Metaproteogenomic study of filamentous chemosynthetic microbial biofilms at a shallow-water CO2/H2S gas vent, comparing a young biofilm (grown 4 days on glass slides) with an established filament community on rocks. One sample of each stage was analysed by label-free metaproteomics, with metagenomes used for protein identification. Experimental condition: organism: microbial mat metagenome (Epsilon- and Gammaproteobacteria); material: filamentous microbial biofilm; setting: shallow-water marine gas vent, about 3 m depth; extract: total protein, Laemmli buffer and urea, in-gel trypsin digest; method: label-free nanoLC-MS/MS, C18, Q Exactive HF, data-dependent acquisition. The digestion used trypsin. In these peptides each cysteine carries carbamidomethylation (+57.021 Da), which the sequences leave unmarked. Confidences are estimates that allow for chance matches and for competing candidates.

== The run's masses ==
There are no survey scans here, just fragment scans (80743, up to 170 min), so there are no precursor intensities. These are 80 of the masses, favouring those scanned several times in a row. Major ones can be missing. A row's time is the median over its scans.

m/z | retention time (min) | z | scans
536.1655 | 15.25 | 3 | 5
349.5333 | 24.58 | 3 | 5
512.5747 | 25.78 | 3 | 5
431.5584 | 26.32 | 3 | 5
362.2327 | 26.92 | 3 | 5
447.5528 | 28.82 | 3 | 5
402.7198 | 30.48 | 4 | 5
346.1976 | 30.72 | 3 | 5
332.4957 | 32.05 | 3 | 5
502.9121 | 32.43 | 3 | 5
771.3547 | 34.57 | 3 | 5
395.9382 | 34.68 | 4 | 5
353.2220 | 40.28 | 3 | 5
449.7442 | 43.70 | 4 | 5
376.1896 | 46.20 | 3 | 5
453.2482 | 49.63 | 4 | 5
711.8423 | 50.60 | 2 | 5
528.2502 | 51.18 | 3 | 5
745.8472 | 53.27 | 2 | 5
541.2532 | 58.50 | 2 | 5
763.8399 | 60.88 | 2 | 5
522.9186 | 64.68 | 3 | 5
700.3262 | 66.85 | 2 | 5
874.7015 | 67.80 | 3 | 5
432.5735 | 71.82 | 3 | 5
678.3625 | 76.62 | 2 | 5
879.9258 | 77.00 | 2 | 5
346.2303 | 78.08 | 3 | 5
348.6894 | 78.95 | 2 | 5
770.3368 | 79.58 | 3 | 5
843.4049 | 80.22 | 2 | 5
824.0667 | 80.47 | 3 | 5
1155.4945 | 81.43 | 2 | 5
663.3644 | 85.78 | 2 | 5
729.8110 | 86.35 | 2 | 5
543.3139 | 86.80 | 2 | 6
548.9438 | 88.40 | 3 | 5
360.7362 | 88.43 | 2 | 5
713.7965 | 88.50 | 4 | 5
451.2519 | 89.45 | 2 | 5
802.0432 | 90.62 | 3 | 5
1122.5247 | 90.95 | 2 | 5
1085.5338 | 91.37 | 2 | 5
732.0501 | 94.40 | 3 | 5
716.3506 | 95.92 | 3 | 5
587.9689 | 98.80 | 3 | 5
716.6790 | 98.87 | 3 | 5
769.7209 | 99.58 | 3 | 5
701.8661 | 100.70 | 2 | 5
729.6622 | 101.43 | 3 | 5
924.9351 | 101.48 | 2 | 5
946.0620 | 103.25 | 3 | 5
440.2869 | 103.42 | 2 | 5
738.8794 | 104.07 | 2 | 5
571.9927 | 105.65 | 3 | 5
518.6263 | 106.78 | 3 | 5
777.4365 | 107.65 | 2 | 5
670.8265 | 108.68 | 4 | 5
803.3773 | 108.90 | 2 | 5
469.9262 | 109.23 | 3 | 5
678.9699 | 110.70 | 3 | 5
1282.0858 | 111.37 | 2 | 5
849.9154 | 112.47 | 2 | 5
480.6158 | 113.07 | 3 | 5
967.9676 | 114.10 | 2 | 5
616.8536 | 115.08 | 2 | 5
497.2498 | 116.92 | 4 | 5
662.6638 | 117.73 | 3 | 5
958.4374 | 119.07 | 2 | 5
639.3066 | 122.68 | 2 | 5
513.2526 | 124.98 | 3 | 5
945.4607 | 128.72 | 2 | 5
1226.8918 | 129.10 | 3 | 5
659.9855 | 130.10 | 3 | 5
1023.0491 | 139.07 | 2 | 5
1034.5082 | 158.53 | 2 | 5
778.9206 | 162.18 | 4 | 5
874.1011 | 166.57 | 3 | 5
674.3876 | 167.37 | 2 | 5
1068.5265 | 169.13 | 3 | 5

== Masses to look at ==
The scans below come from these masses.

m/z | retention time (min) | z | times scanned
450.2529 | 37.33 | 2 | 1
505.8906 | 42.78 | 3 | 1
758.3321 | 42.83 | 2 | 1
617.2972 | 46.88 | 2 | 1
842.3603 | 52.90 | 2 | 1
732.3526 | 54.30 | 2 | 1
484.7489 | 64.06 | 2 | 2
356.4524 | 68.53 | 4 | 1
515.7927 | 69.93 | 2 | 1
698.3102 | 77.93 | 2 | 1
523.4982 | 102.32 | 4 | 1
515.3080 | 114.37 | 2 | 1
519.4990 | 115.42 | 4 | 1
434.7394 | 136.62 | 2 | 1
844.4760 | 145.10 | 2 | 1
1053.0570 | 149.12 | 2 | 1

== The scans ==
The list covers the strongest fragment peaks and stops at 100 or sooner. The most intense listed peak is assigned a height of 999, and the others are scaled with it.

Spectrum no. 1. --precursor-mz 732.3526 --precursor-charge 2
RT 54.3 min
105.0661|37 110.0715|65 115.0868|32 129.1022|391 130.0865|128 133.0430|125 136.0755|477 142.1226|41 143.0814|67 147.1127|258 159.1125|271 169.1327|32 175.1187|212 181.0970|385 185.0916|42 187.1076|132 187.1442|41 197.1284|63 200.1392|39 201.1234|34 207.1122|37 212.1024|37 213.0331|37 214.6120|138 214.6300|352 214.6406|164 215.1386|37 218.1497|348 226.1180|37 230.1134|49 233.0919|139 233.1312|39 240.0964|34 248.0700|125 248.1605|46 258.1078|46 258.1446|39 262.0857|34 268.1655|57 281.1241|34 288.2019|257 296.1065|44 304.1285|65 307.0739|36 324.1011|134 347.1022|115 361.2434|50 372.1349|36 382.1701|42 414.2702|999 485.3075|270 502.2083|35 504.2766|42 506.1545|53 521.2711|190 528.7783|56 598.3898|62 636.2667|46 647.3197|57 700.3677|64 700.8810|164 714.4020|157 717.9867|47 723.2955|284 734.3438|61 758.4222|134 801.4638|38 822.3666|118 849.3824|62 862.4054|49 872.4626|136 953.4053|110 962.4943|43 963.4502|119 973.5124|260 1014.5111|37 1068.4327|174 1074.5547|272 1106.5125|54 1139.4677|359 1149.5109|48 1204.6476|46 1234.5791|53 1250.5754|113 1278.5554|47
What each peak is: y(1) (147.1127) | y(2) (218.1497) | y(4) (414.2702) | y(5) (485.3075) | y(6) (598.3898) | y(7) (758.4222) | y(8) (872.4626) | y(9) (973.5124) | y(10) (1074.5547) | y(11) (1234.5791) | b(2) (143.0814) | b(3) (230.1134) | y(1)-18 (129.1022) | y(1)-17 (130.0865) | y(2)-18 (200.1392) | y(2)-17 (201.1234) | y(10)-18^2 (528.7783) | b(3)-18 (212.1024) | b(4)-18 (372.1349) | a(2) (115.0868) | int APV (268.1655) | Imm-C(cam) (133.0430)
Putative peptide: AASCTTNCLAPVAK
Probability correct: 99%
Close rivals: n/a

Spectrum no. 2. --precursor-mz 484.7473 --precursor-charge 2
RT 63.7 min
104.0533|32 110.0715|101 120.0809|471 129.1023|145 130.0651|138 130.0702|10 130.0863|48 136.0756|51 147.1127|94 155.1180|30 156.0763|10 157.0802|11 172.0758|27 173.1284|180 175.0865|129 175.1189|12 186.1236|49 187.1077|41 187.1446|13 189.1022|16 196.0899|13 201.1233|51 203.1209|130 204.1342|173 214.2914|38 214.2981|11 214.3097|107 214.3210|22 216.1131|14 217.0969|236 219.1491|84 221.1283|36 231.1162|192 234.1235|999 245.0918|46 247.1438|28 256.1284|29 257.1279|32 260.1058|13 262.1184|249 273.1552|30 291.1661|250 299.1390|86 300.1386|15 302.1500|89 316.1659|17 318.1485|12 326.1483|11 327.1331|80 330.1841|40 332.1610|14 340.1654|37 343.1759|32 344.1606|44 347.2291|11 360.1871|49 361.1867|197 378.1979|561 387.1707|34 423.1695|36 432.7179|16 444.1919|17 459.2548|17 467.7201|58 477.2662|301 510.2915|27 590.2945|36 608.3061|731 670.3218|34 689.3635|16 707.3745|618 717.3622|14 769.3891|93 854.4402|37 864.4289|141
What each peak is: y(1) (147.1127) | y(2) (204.1342) | y(3) (291.1661) | y(4) (378.1979) | y(5) (477.2662) | y(6) (608.3061) | y(7) (707.3745) | y(8) (854.4402) | b(2) (262.1184) | b(3) (361.1867) | y(1)-18 (129.1023) | y(1)-17 (130.0863) | y(2)-18 (186.1236) | y(2)-17 (187.1077) | y(3)-18 (273.1552) | y(4)-18 (360.1871) | y(5)-18 (459.2548) | y(6)-18 (590.2945) | y(7)-18 (689.3635) | b(2)-17 (245.0918) | b(3)-18 (343.1759) | b(3)-17 (344.1606) | a(2) (234.1235) | int VM-28 (203.1209) | int FV-28 (219.1491) | int VM (231.1162) | int FV (247.1438) | int MVS-18 (300.1386) | int MVS (318.1485) | int VMV (330.1841) | Imm-M (104.0533) | Imm-F (120.0809)
Putative peptide: NFVMVSSGK
Probability correct: 99%
Close rivals: n/a

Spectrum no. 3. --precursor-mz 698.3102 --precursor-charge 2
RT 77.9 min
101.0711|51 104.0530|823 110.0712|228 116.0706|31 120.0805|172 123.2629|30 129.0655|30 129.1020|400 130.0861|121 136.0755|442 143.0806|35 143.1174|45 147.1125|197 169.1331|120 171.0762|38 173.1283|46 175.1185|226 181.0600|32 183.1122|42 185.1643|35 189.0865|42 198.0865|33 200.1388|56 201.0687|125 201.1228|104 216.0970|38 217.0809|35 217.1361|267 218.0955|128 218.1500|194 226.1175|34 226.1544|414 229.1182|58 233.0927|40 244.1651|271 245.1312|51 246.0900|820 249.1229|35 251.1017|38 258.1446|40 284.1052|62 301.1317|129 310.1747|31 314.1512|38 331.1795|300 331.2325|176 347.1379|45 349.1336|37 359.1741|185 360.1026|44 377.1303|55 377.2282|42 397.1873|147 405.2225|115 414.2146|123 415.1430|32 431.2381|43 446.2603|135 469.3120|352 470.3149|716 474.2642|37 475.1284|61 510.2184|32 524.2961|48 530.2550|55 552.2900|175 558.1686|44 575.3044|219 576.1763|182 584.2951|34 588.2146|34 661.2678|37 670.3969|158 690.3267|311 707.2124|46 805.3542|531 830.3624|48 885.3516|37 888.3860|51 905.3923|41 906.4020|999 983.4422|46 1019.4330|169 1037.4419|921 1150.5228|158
What each peak is: y(1) (147.1125) | y(2) (218.1500) | y(3) (331.2325) | y(4) (446.2603) | y(5) (575.3044) | y(6) (690.3267) | y(7) (805.3542) | y(8) (906.4020) | y(9) (1037.4419) | y(10) (1150.5228) | b(3) (246.0900) | b(4) (359.1741) | y(1)-18 (129.1020) | y(1)-17 (130.0861) | y(2)-18 (200.1388) | y(2)-17 (201.1228) | y(8)-18 (888.3860) | y(9)-18 (1019.4330) | y(9)-18^2 (510.2184) | a(3) (218.0955) | a(4) (331.1795) | int TN(+0.98)-28 (189.0865) | int TN(+0.98) (217.0809) | int MI-28 (217.1361) | int DI (229.1182) | int MT (233.0927) | int MI (245.1312) | int N(+0.98)DE (360.1026) | int N(+0.98)DED (475.1284) | Imm-M (104.0530)
Putative peptide: GGMIMTN(+0.98)DEDIAK
Probability correct: 99%
Close rivals: n/a

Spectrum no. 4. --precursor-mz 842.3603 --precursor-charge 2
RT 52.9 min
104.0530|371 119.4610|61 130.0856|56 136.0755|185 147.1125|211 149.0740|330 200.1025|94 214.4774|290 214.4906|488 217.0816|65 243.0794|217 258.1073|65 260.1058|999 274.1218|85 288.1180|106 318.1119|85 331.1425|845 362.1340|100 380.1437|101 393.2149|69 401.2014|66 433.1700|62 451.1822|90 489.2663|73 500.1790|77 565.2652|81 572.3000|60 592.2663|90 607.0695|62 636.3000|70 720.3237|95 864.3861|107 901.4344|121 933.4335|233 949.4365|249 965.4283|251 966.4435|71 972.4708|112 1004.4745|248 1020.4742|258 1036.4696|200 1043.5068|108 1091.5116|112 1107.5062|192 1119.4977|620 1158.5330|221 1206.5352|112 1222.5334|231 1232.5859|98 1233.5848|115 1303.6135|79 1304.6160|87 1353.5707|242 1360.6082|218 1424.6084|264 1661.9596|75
What each peak is: y(1) (147.1125) | y(3) (393.2149) | y(5) (565.2652) | y(6) (636.3000) | y(8) (864.3861) | y(9) (965.4283) | y(10) (1036.4696) | y(11) (1107.5062) | y(12) (1222.5334) | y(13) (1353.5707) | y(14) (1424.6084) | b(2) (260.1058) | b(3) (331.1425) | y(1)-17 (130.0856) | y(6)-64 (572.3000) | y(9)-64 (901.4344) | y(10)-64 (972.4708) | y(11)-64 (1043.5068) | y(12)-64 (1158.5330) | y(14)-64 (1360.6082) | b(2)-17 (243.0794) | int QA (200.1025) | int DAA (258.1073) | int AMD (318.1119) | int DM(+15.99)V (362.1340) | Imm-M (104.0530)
Putative peptide: MQAMDAATNNAGDM(+15.99)VK
Probability correct: 99%
Close rivals: n/a

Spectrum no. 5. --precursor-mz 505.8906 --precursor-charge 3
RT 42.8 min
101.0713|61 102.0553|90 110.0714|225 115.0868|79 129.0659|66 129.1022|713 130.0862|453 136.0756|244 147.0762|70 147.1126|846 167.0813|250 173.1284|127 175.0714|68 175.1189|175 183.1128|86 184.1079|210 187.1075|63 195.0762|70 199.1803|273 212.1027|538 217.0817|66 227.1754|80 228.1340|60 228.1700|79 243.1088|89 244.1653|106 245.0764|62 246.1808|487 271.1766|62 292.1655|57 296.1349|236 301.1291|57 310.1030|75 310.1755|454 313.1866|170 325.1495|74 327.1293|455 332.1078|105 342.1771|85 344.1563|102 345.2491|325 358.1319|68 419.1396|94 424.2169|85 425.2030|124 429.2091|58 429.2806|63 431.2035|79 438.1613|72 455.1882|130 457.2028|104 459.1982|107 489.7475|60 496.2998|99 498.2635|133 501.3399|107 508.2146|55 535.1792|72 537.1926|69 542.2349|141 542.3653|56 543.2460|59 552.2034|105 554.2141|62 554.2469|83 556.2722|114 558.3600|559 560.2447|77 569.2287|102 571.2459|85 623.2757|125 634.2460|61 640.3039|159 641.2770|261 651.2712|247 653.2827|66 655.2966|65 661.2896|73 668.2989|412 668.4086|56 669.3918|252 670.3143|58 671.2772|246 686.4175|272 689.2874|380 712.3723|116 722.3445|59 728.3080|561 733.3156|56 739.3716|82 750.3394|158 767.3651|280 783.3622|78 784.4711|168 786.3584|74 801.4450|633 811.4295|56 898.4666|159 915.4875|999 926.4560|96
What each peak is: y(1) (147.1126) | y(2) (310.1755) | y(3) (425.2030) | y(4) (554.2469) | y(5) (641.2770) | y(6) (728.3080) | b(3) (296.1349) | b(4) (459.1982) | b(5) (560.2447) | b(6) (689.2874) | y(1)-18 (129.1022) | y(1)-17 (130.0862) | y(2)-18 (292.1655) | y(2)-17^2 (147.0762) | b(5)-18 (542.2349) | b(6)-18 (671.2772) | a(4) (431.2035) | a(6) (661.2896) | int SED (332.1078) | int SSED (419.1396) | Imm-E (102.0553) | Imm-H (110.0714) | Imm-Y (136.0756)
Putative peptide: TGHYTEVSSEDYK
Probability correct: 99%
Close rivals: n/a

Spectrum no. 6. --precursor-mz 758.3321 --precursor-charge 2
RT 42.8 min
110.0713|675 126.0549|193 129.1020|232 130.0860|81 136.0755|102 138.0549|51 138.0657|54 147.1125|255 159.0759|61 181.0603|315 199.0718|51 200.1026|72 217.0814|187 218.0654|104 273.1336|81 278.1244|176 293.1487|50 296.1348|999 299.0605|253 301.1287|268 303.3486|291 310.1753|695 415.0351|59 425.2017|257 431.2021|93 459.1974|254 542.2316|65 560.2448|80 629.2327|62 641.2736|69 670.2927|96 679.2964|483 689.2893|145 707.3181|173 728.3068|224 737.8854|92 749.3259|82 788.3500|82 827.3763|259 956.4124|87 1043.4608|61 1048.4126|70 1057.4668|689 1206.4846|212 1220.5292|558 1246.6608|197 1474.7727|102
The same neutral mass as scan 5, in a different charge state and at about the same time. Recurring here: that scan's b(4), b(5), b(6), y(1), y(2), y(3), y(5) and y(6).
What each peak is: y(1) (147.1125) | y(2) (310.1753) | y(3) (425.2017) | y(5) (641.2736) | y(6) (728.3068) | y(7) (827.3763) | y(8) (956.4124) | y(9) (1057.4668) | y(10) (1220.5292) | y(11)^2 (679.2964) | b(2) (159.0759) | b(3) (296.1348) | b(4) (459.1974) | b(5) (560.2448) | b(6) (689.2893) | b(7) (788.3500) | b(11) (1206.4846) | y(1)-18 (129.1020) | y(1)-17 (130.0860) | y(2)-17 (293.1487) | y(11)-18^2 (670.2927) | b(3)-18 (278.1244) | b(5)-18 (542.2316) | a(4) (431.2021) | precursor-18^2 (749.3259) | int SE-18 (199.0718) | int SE (217.0814) | int HY-28 (273.1336) | int HY (301.1287) | Imm-H (110.0713) | Imm-Y (136.0755)
Putative peptide: TGHYTEVSSEDYK
Probability correct: 99%
Close rivals: n/a

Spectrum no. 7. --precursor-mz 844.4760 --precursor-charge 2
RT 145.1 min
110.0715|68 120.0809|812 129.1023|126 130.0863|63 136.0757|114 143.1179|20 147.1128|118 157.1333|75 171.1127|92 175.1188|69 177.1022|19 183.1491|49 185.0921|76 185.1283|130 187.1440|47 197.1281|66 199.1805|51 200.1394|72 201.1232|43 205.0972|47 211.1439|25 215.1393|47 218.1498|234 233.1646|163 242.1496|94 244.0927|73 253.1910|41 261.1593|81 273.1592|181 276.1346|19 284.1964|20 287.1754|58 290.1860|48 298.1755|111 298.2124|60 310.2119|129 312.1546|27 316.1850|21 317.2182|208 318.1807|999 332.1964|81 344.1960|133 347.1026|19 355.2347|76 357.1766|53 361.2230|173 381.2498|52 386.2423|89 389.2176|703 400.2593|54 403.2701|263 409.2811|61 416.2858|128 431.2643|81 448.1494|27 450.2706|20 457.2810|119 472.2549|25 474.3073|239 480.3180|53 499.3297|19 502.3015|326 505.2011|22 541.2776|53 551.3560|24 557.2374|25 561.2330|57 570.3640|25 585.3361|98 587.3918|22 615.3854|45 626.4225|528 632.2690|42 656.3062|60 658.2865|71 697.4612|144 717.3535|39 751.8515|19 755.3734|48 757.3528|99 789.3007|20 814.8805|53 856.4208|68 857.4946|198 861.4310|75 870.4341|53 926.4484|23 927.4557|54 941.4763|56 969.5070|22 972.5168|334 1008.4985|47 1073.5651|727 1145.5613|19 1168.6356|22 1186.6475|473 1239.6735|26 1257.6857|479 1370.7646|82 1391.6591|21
What each peak is: y(1) (147.1128) | y(2) (218.1498) | y(3) (317.2182) | y(4) (416.2858) | y(6) (626.4225) | y(7) (697.4612) | y(8) (857.4946) | y(9) (972.5168) | y(10) (1073.5651) | y(11) (1186.6475) | y(12) (1257.6857) | y(13) (1370.7646) | b(2) (171.1127) | b(3) (318.1807) | b(4) (431.2643) | b(5) (502.3015) | b(6) (615.3854) | y(1)-18 (129.1023) | y(1)-17 (130.0863) | y(2)-18 (200.1394) | y(2)-17 (201.1232) | y(11)-18 (1168.6356) | y(12)-18 (1239.6735) | a(2) (143.1179) | a(3) (290.1860) | a(4) (403.2701) | a(5) (474.3073) | a(6) (587.3918) | int IA-28 (157.1333) | int GF-28 (177.1022) | int PI-28 (183.1491) | int IA (185.1283) | int LT-28 (187.1440) | int LT-18 (197.1281) | int GF (205.0972) | int PI (211.1439) | int LT (215.1393) | int FI-28 (233.1646) | int FI (261.1593) | int IAL (298.2124) | int PIV (310.2119) | int FIA (332.1964) | int DCA (347.1026) | int APIV (381.2498) | int GFIA (389.2176) | int PIVV (409.2811) | int TDCA (448.1494) | int PIVVA (480.3180) | Imm-F (120.0809)
Putative peptide: IGFIALTDCAPIVVAK
Probability correct: 99%
Close rivals: n/a

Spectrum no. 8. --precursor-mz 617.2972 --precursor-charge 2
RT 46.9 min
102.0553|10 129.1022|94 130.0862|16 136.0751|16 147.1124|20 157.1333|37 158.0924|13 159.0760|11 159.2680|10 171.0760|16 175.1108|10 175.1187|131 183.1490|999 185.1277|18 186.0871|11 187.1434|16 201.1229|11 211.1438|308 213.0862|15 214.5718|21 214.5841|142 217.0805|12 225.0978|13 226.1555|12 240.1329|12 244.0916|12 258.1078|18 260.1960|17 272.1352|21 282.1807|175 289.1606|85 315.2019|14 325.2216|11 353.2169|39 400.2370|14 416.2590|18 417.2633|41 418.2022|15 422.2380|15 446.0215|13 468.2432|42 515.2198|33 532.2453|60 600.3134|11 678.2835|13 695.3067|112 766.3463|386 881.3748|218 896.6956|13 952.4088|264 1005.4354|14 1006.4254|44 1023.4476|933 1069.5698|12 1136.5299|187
What each peak is: y(1) (175.1187) | y(2) (289.1606) | y(3) (418.2022) | y(4) (532.2453) | y(5) (695.3067) | y(6) (766.3463) | y(7) (881.3748) | y(8) (952.4088) | y(9) (1023.4476) | y(10) (1136.5299) | b(2) (211.1438) | b(3) (282.1807) | b(4) (353.2169) | b(5) (468.2432) | y(1)-17 (158.0924) | y(2)-17 (272.1352) | y(4)-17 (515.2198) | y(5)-17 (678.2835) | y(9)-18 (1005.4354) | y(9)-17 (1006.4254) | a(2) (183.1490) | a(4) (325.2216) | int IA-28 (157.1333) | int IA (185.1277) | int NE (244.0916) | int AAD (258.1078) | Imm-E (102.0553) | Imm-Y (136.0751)
Putative peptide: PIAADAYNENR
Probability correct: 99%
Close rivals: n/a

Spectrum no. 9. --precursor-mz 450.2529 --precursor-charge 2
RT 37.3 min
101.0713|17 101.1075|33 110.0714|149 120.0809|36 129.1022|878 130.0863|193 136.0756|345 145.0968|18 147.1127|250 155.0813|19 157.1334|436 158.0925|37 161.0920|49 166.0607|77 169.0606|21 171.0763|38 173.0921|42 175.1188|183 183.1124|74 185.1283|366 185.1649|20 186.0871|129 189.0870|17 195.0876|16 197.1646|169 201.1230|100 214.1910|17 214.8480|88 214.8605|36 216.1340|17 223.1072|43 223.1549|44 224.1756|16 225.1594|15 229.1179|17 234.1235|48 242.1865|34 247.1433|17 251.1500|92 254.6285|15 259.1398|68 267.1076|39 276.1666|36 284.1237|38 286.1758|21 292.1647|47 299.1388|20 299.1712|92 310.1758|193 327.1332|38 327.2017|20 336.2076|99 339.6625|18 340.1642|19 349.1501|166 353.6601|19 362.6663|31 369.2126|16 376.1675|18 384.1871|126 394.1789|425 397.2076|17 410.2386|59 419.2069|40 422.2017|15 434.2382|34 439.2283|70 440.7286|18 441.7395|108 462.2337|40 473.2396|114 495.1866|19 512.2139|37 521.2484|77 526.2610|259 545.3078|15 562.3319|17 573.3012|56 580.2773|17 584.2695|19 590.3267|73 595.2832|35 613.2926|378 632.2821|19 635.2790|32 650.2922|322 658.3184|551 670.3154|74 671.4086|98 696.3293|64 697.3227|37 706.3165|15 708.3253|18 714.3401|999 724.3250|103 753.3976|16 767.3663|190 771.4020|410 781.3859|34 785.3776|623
What each peak is: y(1) (147.1127) | y(2) (310.1758) | y(3) (473.2396) | y(5) (658.3184) | y(6) (771.4020) | b(2) (242.1865) | b(5) (590.3267) | b(6) (753.3976) | y(1)-18 (129.1022) | y(1)-17 (130.0863) | y(2)-18 (292.1647) | y(4)-17 (584.2695) | b(2)-18 (224.1756) | b(2)-17 (225.1594) | b(4)-17 (410.2386) | b(5)-17 (573.3012) | a(1) (101.1075) | a(2) (214.1910) | a(5) (562.3319) | precursor-17^2 (441.7395) | int IGQ (299.1712) | int GQY (349.1501) | int IGQY (462.2337) | int GQYY (512.2139) | Imm-Q (101.0713) | Imm-Y (136.0756)
Putative peptide: KIGQYYK
Probability correct: 70%
Close rivals: KIYNAYK [20%]
Another sequence also explains some of the peaks.

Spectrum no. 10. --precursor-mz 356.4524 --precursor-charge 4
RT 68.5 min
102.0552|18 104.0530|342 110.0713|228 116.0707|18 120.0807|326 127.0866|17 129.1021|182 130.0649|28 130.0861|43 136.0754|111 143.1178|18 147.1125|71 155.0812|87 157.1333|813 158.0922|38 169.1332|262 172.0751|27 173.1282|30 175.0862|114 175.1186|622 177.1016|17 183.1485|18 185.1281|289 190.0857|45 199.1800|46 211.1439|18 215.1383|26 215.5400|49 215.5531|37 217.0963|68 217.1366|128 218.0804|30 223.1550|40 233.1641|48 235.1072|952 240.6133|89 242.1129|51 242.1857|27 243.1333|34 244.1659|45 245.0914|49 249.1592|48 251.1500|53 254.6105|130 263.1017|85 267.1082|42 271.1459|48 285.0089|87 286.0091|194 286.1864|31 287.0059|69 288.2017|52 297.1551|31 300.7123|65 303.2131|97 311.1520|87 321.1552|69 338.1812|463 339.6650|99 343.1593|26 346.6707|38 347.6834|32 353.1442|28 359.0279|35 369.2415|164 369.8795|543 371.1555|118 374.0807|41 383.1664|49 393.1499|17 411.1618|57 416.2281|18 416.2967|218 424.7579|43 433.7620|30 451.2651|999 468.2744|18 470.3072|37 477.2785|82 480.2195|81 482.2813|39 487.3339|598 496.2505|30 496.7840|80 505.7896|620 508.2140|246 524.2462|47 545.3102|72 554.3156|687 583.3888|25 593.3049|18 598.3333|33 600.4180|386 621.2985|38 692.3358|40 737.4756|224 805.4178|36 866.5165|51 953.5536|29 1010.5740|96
What each peak is: y(1) (175.1186) | y(2) (303.2131) | y(3) (416.2967) | y(4) (487.3339) | y(5) (600.4180) | y(5)^2 (300.7123) | y(6) (737.4756) | y(6)^2 (369.2415) | y(7) (866.5165) | y(7)^2 (433.7620) | y(8) (953.5536) | y(8)^2 (477.2785) | y(9) (1010.5740) | y(9)^2 (505.7896) | y(10)^2 (554.3156) | y(10)^3 (369.8795) | b(2) (185.1281) | y(1)-17 (158.0922) | y(2)-17 (286.1864) | y(4)-17 (470.3072) | y(5)-17 (583.3888) | y(7)-18^2 (424.7579) | y(8)-18^2 (468.2744) | y(9)-18^2 (496.7840) | y(10)-18^2 (545.3102) | a(2) (157.1333) | int PG-28 (127.0866) | int PG (155.0812) | int HL-28 (223.1550) | int PGS (242.1129) | int LK (242.1857) | int HL (251.1500) | int EH (267.1082) | int PGSE (371.1555) | int GSEH (411.1618) | int PGSEH (508.2140) | int PGSEHL (621.2985) | Imm-E (102.0552) | Imm-M (104.0530) | Imm-H (110.0713)
Putative peptide: ALMPGSEHLALKR
Probability correct: 99%
Close rivals: n/a

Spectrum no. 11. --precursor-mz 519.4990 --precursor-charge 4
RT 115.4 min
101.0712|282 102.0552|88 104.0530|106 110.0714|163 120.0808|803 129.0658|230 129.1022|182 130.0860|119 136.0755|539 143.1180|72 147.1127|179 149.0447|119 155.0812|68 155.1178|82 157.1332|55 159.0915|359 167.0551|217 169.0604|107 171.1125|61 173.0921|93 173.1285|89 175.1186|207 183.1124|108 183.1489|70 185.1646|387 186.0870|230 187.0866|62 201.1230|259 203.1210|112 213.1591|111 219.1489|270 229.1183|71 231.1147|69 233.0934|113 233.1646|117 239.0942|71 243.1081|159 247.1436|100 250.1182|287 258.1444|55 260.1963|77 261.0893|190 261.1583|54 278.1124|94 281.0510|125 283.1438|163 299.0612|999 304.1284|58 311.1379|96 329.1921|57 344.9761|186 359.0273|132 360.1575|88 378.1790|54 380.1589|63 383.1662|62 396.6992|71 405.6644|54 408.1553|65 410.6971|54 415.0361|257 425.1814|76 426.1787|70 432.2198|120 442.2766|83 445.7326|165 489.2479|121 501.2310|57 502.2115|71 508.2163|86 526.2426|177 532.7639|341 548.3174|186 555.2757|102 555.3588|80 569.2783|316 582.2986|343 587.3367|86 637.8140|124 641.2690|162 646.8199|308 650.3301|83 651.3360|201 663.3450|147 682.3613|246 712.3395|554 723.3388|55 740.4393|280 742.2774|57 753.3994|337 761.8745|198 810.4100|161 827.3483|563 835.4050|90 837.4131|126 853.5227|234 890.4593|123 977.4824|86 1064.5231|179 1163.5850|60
What each peak is: y(1) (175.1186) | y(3) (432.2198) | y(4) (569.2783) | y(5) (682.3613) | y(6) (753.3994) | y(7) (890.4593) | y(7)^2 (445.7326) | y(8) (977.4824) | y(8)^2 (489.2479) | y(9) (1064.5231) | y(9)^2 (532.7639) | y(10) (1163.5850) | y(10)^2 (582.2986) | y(11)^2 (646.8199) | y(12)^2 (712.3395) | y(11)-18^2 (637.8140) | int MEV (360.1575) | int SSHA (383.1662) | int NYF (425.1814) | Imm-Q (101.0712) | Imm-E (102.0552) | Imm-M (104.0530) | Imm-H (110.0714) | Imm-F (120.0808) | Imm-Y (136.0755)
Putative peptide: GGNYFIMEVSSHAIHQER
Probability correct: 99%
Close rivals: n/a

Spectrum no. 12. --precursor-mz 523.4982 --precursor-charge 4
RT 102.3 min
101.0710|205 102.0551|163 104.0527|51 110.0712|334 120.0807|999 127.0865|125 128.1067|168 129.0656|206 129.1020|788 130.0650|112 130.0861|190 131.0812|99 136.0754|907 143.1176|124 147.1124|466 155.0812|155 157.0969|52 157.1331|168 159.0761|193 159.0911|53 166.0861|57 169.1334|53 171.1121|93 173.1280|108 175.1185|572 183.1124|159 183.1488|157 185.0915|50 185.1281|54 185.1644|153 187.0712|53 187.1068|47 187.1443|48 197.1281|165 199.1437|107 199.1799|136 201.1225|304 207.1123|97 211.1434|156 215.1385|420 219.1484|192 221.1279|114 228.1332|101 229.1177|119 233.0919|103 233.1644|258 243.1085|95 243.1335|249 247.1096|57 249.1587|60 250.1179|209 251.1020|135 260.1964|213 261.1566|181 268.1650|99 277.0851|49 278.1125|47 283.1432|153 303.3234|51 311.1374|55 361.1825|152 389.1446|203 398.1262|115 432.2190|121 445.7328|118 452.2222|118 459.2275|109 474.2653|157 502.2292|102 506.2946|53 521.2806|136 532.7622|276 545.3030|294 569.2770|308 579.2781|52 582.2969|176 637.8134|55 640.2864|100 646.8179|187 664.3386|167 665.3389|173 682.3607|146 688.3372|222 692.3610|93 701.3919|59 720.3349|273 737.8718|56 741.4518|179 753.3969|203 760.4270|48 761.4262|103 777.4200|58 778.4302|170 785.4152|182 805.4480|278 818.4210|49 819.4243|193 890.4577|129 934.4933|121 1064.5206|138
Compared with scan 11, the neutral mass is about 16.00 Da heavier. Recurring here: that scan's y(5), y(6), y(7), y(7)^2, y(9), y(9)^2, y(10)^2 and y(11)^2. Moved by the same mass, divided by the ion's charge: that scan's y(12)^2 to 720.3349.
What each peak is: y(1) (175.1185) | y(3) (432.2190) | y(4) (569.2770) | y(5) (682.3607) | y(6) (753.3969) | y(7) (890.4577) | y(7)^2 (445.7328) | y(9) (1064.5206) | y(9)^2 (532.7622) | y(10)^2 (582.2969) | y(11)^2 (646.8179) | y(12)^2 (720.3349) | y(5)-17 (665.3389) | y(11)-18^2 (637.8134) | y(12)-64^2 (688.3372) | Imm-Q (101.0710) | Imm-E (102.0551) | Imm-M (104.0527) | Imm-H (110.0712) | Imm-F (120.0807) | Imm-Y (136.0754)
Putative peptide: GGNYFIM(+15.99)EVSSHAIHQER
Probability correct: 99%
Close rivals: n/a

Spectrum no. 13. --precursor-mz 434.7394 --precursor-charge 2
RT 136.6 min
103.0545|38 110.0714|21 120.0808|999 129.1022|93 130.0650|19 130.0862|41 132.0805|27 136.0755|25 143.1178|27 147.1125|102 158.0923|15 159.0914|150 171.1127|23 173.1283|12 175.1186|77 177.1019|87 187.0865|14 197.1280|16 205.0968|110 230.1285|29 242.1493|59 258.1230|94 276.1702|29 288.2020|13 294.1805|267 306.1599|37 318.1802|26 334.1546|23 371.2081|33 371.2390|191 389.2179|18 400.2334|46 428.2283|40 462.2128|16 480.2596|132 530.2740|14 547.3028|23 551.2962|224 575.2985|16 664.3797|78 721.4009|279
What each peak is: y(1) (147.1125) | y(2) (294.1805) | y(3) (480.2596) | y(4) (551.2962) | y(5) (664.3797) | y(6) (721.4009) | b(2) (205.0968) | b(3) (318.1802) | b(4) (389.2179) | b(5) (575.2985) | y(1)-18 (129.1022) | y(1)-17 (130.0862) | y(2)-18 (276.1702) | b(2)-18 (187.0865) | b(4)-18 (371.2081) | a(2) (177.1019) | a(5) (547.3028) | int GI-28 (143.1178) | int GI (171.1127) | int AW-28 (230.1285) | int GIA (242.1493) | int AW (258.1230) | int WF-28 (306.1599) | int WF (334.1546) | int GIAW (428.2283) | Imm-F (120.0808) | Imm-W (159.0914)
Putative peptide: FGIAWFK
Probability correct: 99%
Close rivals: n/a

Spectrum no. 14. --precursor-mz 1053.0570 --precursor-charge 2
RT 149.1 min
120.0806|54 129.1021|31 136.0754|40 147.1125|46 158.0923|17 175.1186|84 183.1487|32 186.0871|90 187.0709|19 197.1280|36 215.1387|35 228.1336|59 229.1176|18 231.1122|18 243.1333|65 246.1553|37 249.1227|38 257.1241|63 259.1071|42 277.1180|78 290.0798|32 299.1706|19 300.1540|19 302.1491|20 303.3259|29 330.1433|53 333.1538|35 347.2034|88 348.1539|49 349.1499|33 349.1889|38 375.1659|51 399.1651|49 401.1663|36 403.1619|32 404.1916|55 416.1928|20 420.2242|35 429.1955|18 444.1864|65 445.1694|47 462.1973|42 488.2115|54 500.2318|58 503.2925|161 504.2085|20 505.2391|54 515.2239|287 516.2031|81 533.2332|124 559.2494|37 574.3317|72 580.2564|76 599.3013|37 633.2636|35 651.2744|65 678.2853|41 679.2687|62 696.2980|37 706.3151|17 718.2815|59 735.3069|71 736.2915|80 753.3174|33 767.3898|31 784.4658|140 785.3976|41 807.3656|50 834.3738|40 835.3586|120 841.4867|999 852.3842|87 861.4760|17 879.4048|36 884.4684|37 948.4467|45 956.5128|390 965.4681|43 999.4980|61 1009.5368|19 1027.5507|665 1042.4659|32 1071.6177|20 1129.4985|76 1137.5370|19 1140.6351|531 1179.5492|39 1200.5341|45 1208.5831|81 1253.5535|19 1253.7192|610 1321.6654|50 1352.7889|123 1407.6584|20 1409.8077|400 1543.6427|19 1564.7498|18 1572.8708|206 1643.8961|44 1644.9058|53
What each peak is: none
Putative peptide: no confident match

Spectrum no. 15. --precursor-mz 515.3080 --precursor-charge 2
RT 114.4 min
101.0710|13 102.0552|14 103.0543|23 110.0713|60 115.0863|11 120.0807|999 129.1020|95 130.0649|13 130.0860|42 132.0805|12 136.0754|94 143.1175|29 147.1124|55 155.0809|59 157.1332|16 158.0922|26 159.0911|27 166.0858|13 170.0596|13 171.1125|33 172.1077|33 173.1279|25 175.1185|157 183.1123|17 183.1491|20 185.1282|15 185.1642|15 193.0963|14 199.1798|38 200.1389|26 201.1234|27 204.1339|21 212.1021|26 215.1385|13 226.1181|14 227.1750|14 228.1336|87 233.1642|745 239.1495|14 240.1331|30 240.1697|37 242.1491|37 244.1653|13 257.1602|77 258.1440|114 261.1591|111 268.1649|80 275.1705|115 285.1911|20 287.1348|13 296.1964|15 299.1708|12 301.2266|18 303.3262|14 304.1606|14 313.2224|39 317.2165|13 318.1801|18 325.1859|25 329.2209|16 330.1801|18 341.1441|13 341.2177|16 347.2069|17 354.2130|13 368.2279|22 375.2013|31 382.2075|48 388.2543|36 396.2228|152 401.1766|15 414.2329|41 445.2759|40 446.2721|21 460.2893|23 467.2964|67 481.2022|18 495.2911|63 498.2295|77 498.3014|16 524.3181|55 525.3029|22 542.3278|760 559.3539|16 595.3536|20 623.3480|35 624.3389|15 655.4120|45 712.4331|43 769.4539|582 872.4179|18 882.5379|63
What each peak is: y(1) (147.1124) | y(2) (275.1705) | y(3) (388.2543) | y(4) (445.2759) | y(5) (542.3278) | y(6) (655.4120) | y(7) (712.4331) | y(8) (769.4539) | y(9) (882.5379) | b(2) (261.1591) | b(3) (318.1801) | b(4) (375.2013) | y(1)-18 (129.1020) | y(1)-17 (130.0860) | y(2)-18 (257.1602) | y(2)-17 (258.1440) | y(5)-17 (525.3029) | a(2) (233.1642) | a(4) (347.2069) | int LG-28 (143.1175) | int PG (155.0809) | int LG (171.1125) | int LGG (228.1336) | int IQ (242.1491) | int GLP (268.1649) | int GIQ (299.1708) | int GGLP (325.1859) | int LGGL (341.2177) | int PGIQ (396.2228) | Imm-Q (101.0710) | Imm-F (120.0807)
Putative peptide: FLGGLPGIQK
Probability correct: 99%
Close rivals: n/a

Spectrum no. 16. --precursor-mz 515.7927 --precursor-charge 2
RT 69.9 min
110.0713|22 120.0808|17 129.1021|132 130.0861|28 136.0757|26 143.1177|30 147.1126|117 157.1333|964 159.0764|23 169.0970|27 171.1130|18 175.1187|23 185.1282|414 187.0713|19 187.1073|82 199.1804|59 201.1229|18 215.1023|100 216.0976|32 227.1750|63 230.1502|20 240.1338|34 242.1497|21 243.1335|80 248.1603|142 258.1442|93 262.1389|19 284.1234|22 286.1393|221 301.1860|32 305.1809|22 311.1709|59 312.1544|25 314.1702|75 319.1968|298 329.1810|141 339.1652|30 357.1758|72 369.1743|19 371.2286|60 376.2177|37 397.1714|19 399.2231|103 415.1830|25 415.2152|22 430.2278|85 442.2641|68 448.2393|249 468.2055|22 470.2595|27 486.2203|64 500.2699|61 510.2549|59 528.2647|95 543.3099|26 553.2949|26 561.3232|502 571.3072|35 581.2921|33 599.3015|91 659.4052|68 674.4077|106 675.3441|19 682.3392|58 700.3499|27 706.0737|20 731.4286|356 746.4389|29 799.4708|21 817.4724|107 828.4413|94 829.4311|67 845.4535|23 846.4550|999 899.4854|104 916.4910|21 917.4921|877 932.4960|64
What each peak is: y(1) (147.1126) | y(2) (248.1603) | y(3) (319.1968) | y(4) (448.2393) | y(5) (561.3232) | y(6) (674.4077) | y(7) (731.4286) | y(8) (846.4550) | y(9) (917.4921) | b(2) (185.1282) | b(4) (357.1758) | b(5) (470.2595) | y(1)-18 (129.1021) | y(1)-17 (130.0861) | y(2)-18 (230.1502) | y(3)-18 (301.1860) | y(4)-18 (430.2278) | y(5)-18 (543.3099) | y(8)-18 (828.4413) | y(8)-17 (829.4311) | y(8)-17^2 (415.2152) | y(9)-18 (899.4854) | b(4)-18 (339.1652) | a(2) (157.1333) | a(4) (329.1810) | a(5) (442.2641) | int GI-28 (143.1177) | int AN(+0.98)-28 (159.0764) | int GI (171.1130) | int AN(+0.98) (187.0713) | int II-28 (199.1804) | int II (227.1750) | int IE (243.1335) | int N(+0.98)GI (286.1393) | int IEA (314.1702) | int N(+0.98)GII (399.2231)
Putative peptide: IAN(+0.98)GIIEATK
Probability correct: 50%
Close rivals: IAN(+0.98)GILEATK [50%]
Mass alone cannot separate the I and L versions.

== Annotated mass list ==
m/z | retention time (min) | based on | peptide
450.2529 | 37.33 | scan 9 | KIGQYYK (uncertain)
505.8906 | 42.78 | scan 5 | TGHYTEVSSEDYK
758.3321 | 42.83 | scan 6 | TGHYTEVSSEDYK
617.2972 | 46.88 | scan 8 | PIAADAYNENR
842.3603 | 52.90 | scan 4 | MQAMDAATNNAGDM(+15.99)VK
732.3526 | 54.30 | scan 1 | AASCTTNCLAPVAK
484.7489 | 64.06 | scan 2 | NFVMVSSGK
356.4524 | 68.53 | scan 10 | ALMPGSEHLALKR
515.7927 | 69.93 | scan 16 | IAN(+0.98)GIIEATK (I or L uncertain)
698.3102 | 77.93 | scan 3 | GGMIMTN(+0.98)DEDIAK
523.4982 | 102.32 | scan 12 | GGNYFIM(+15.99)EVSSHAIHQER
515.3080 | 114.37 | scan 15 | FLGGLPGIQK
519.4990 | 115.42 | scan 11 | GGNYFIMEVSSHAIHQER
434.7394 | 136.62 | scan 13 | FGIAWFK
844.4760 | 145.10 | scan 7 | IGFIALTDCAPIVVAK
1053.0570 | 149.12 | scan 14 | unlabelled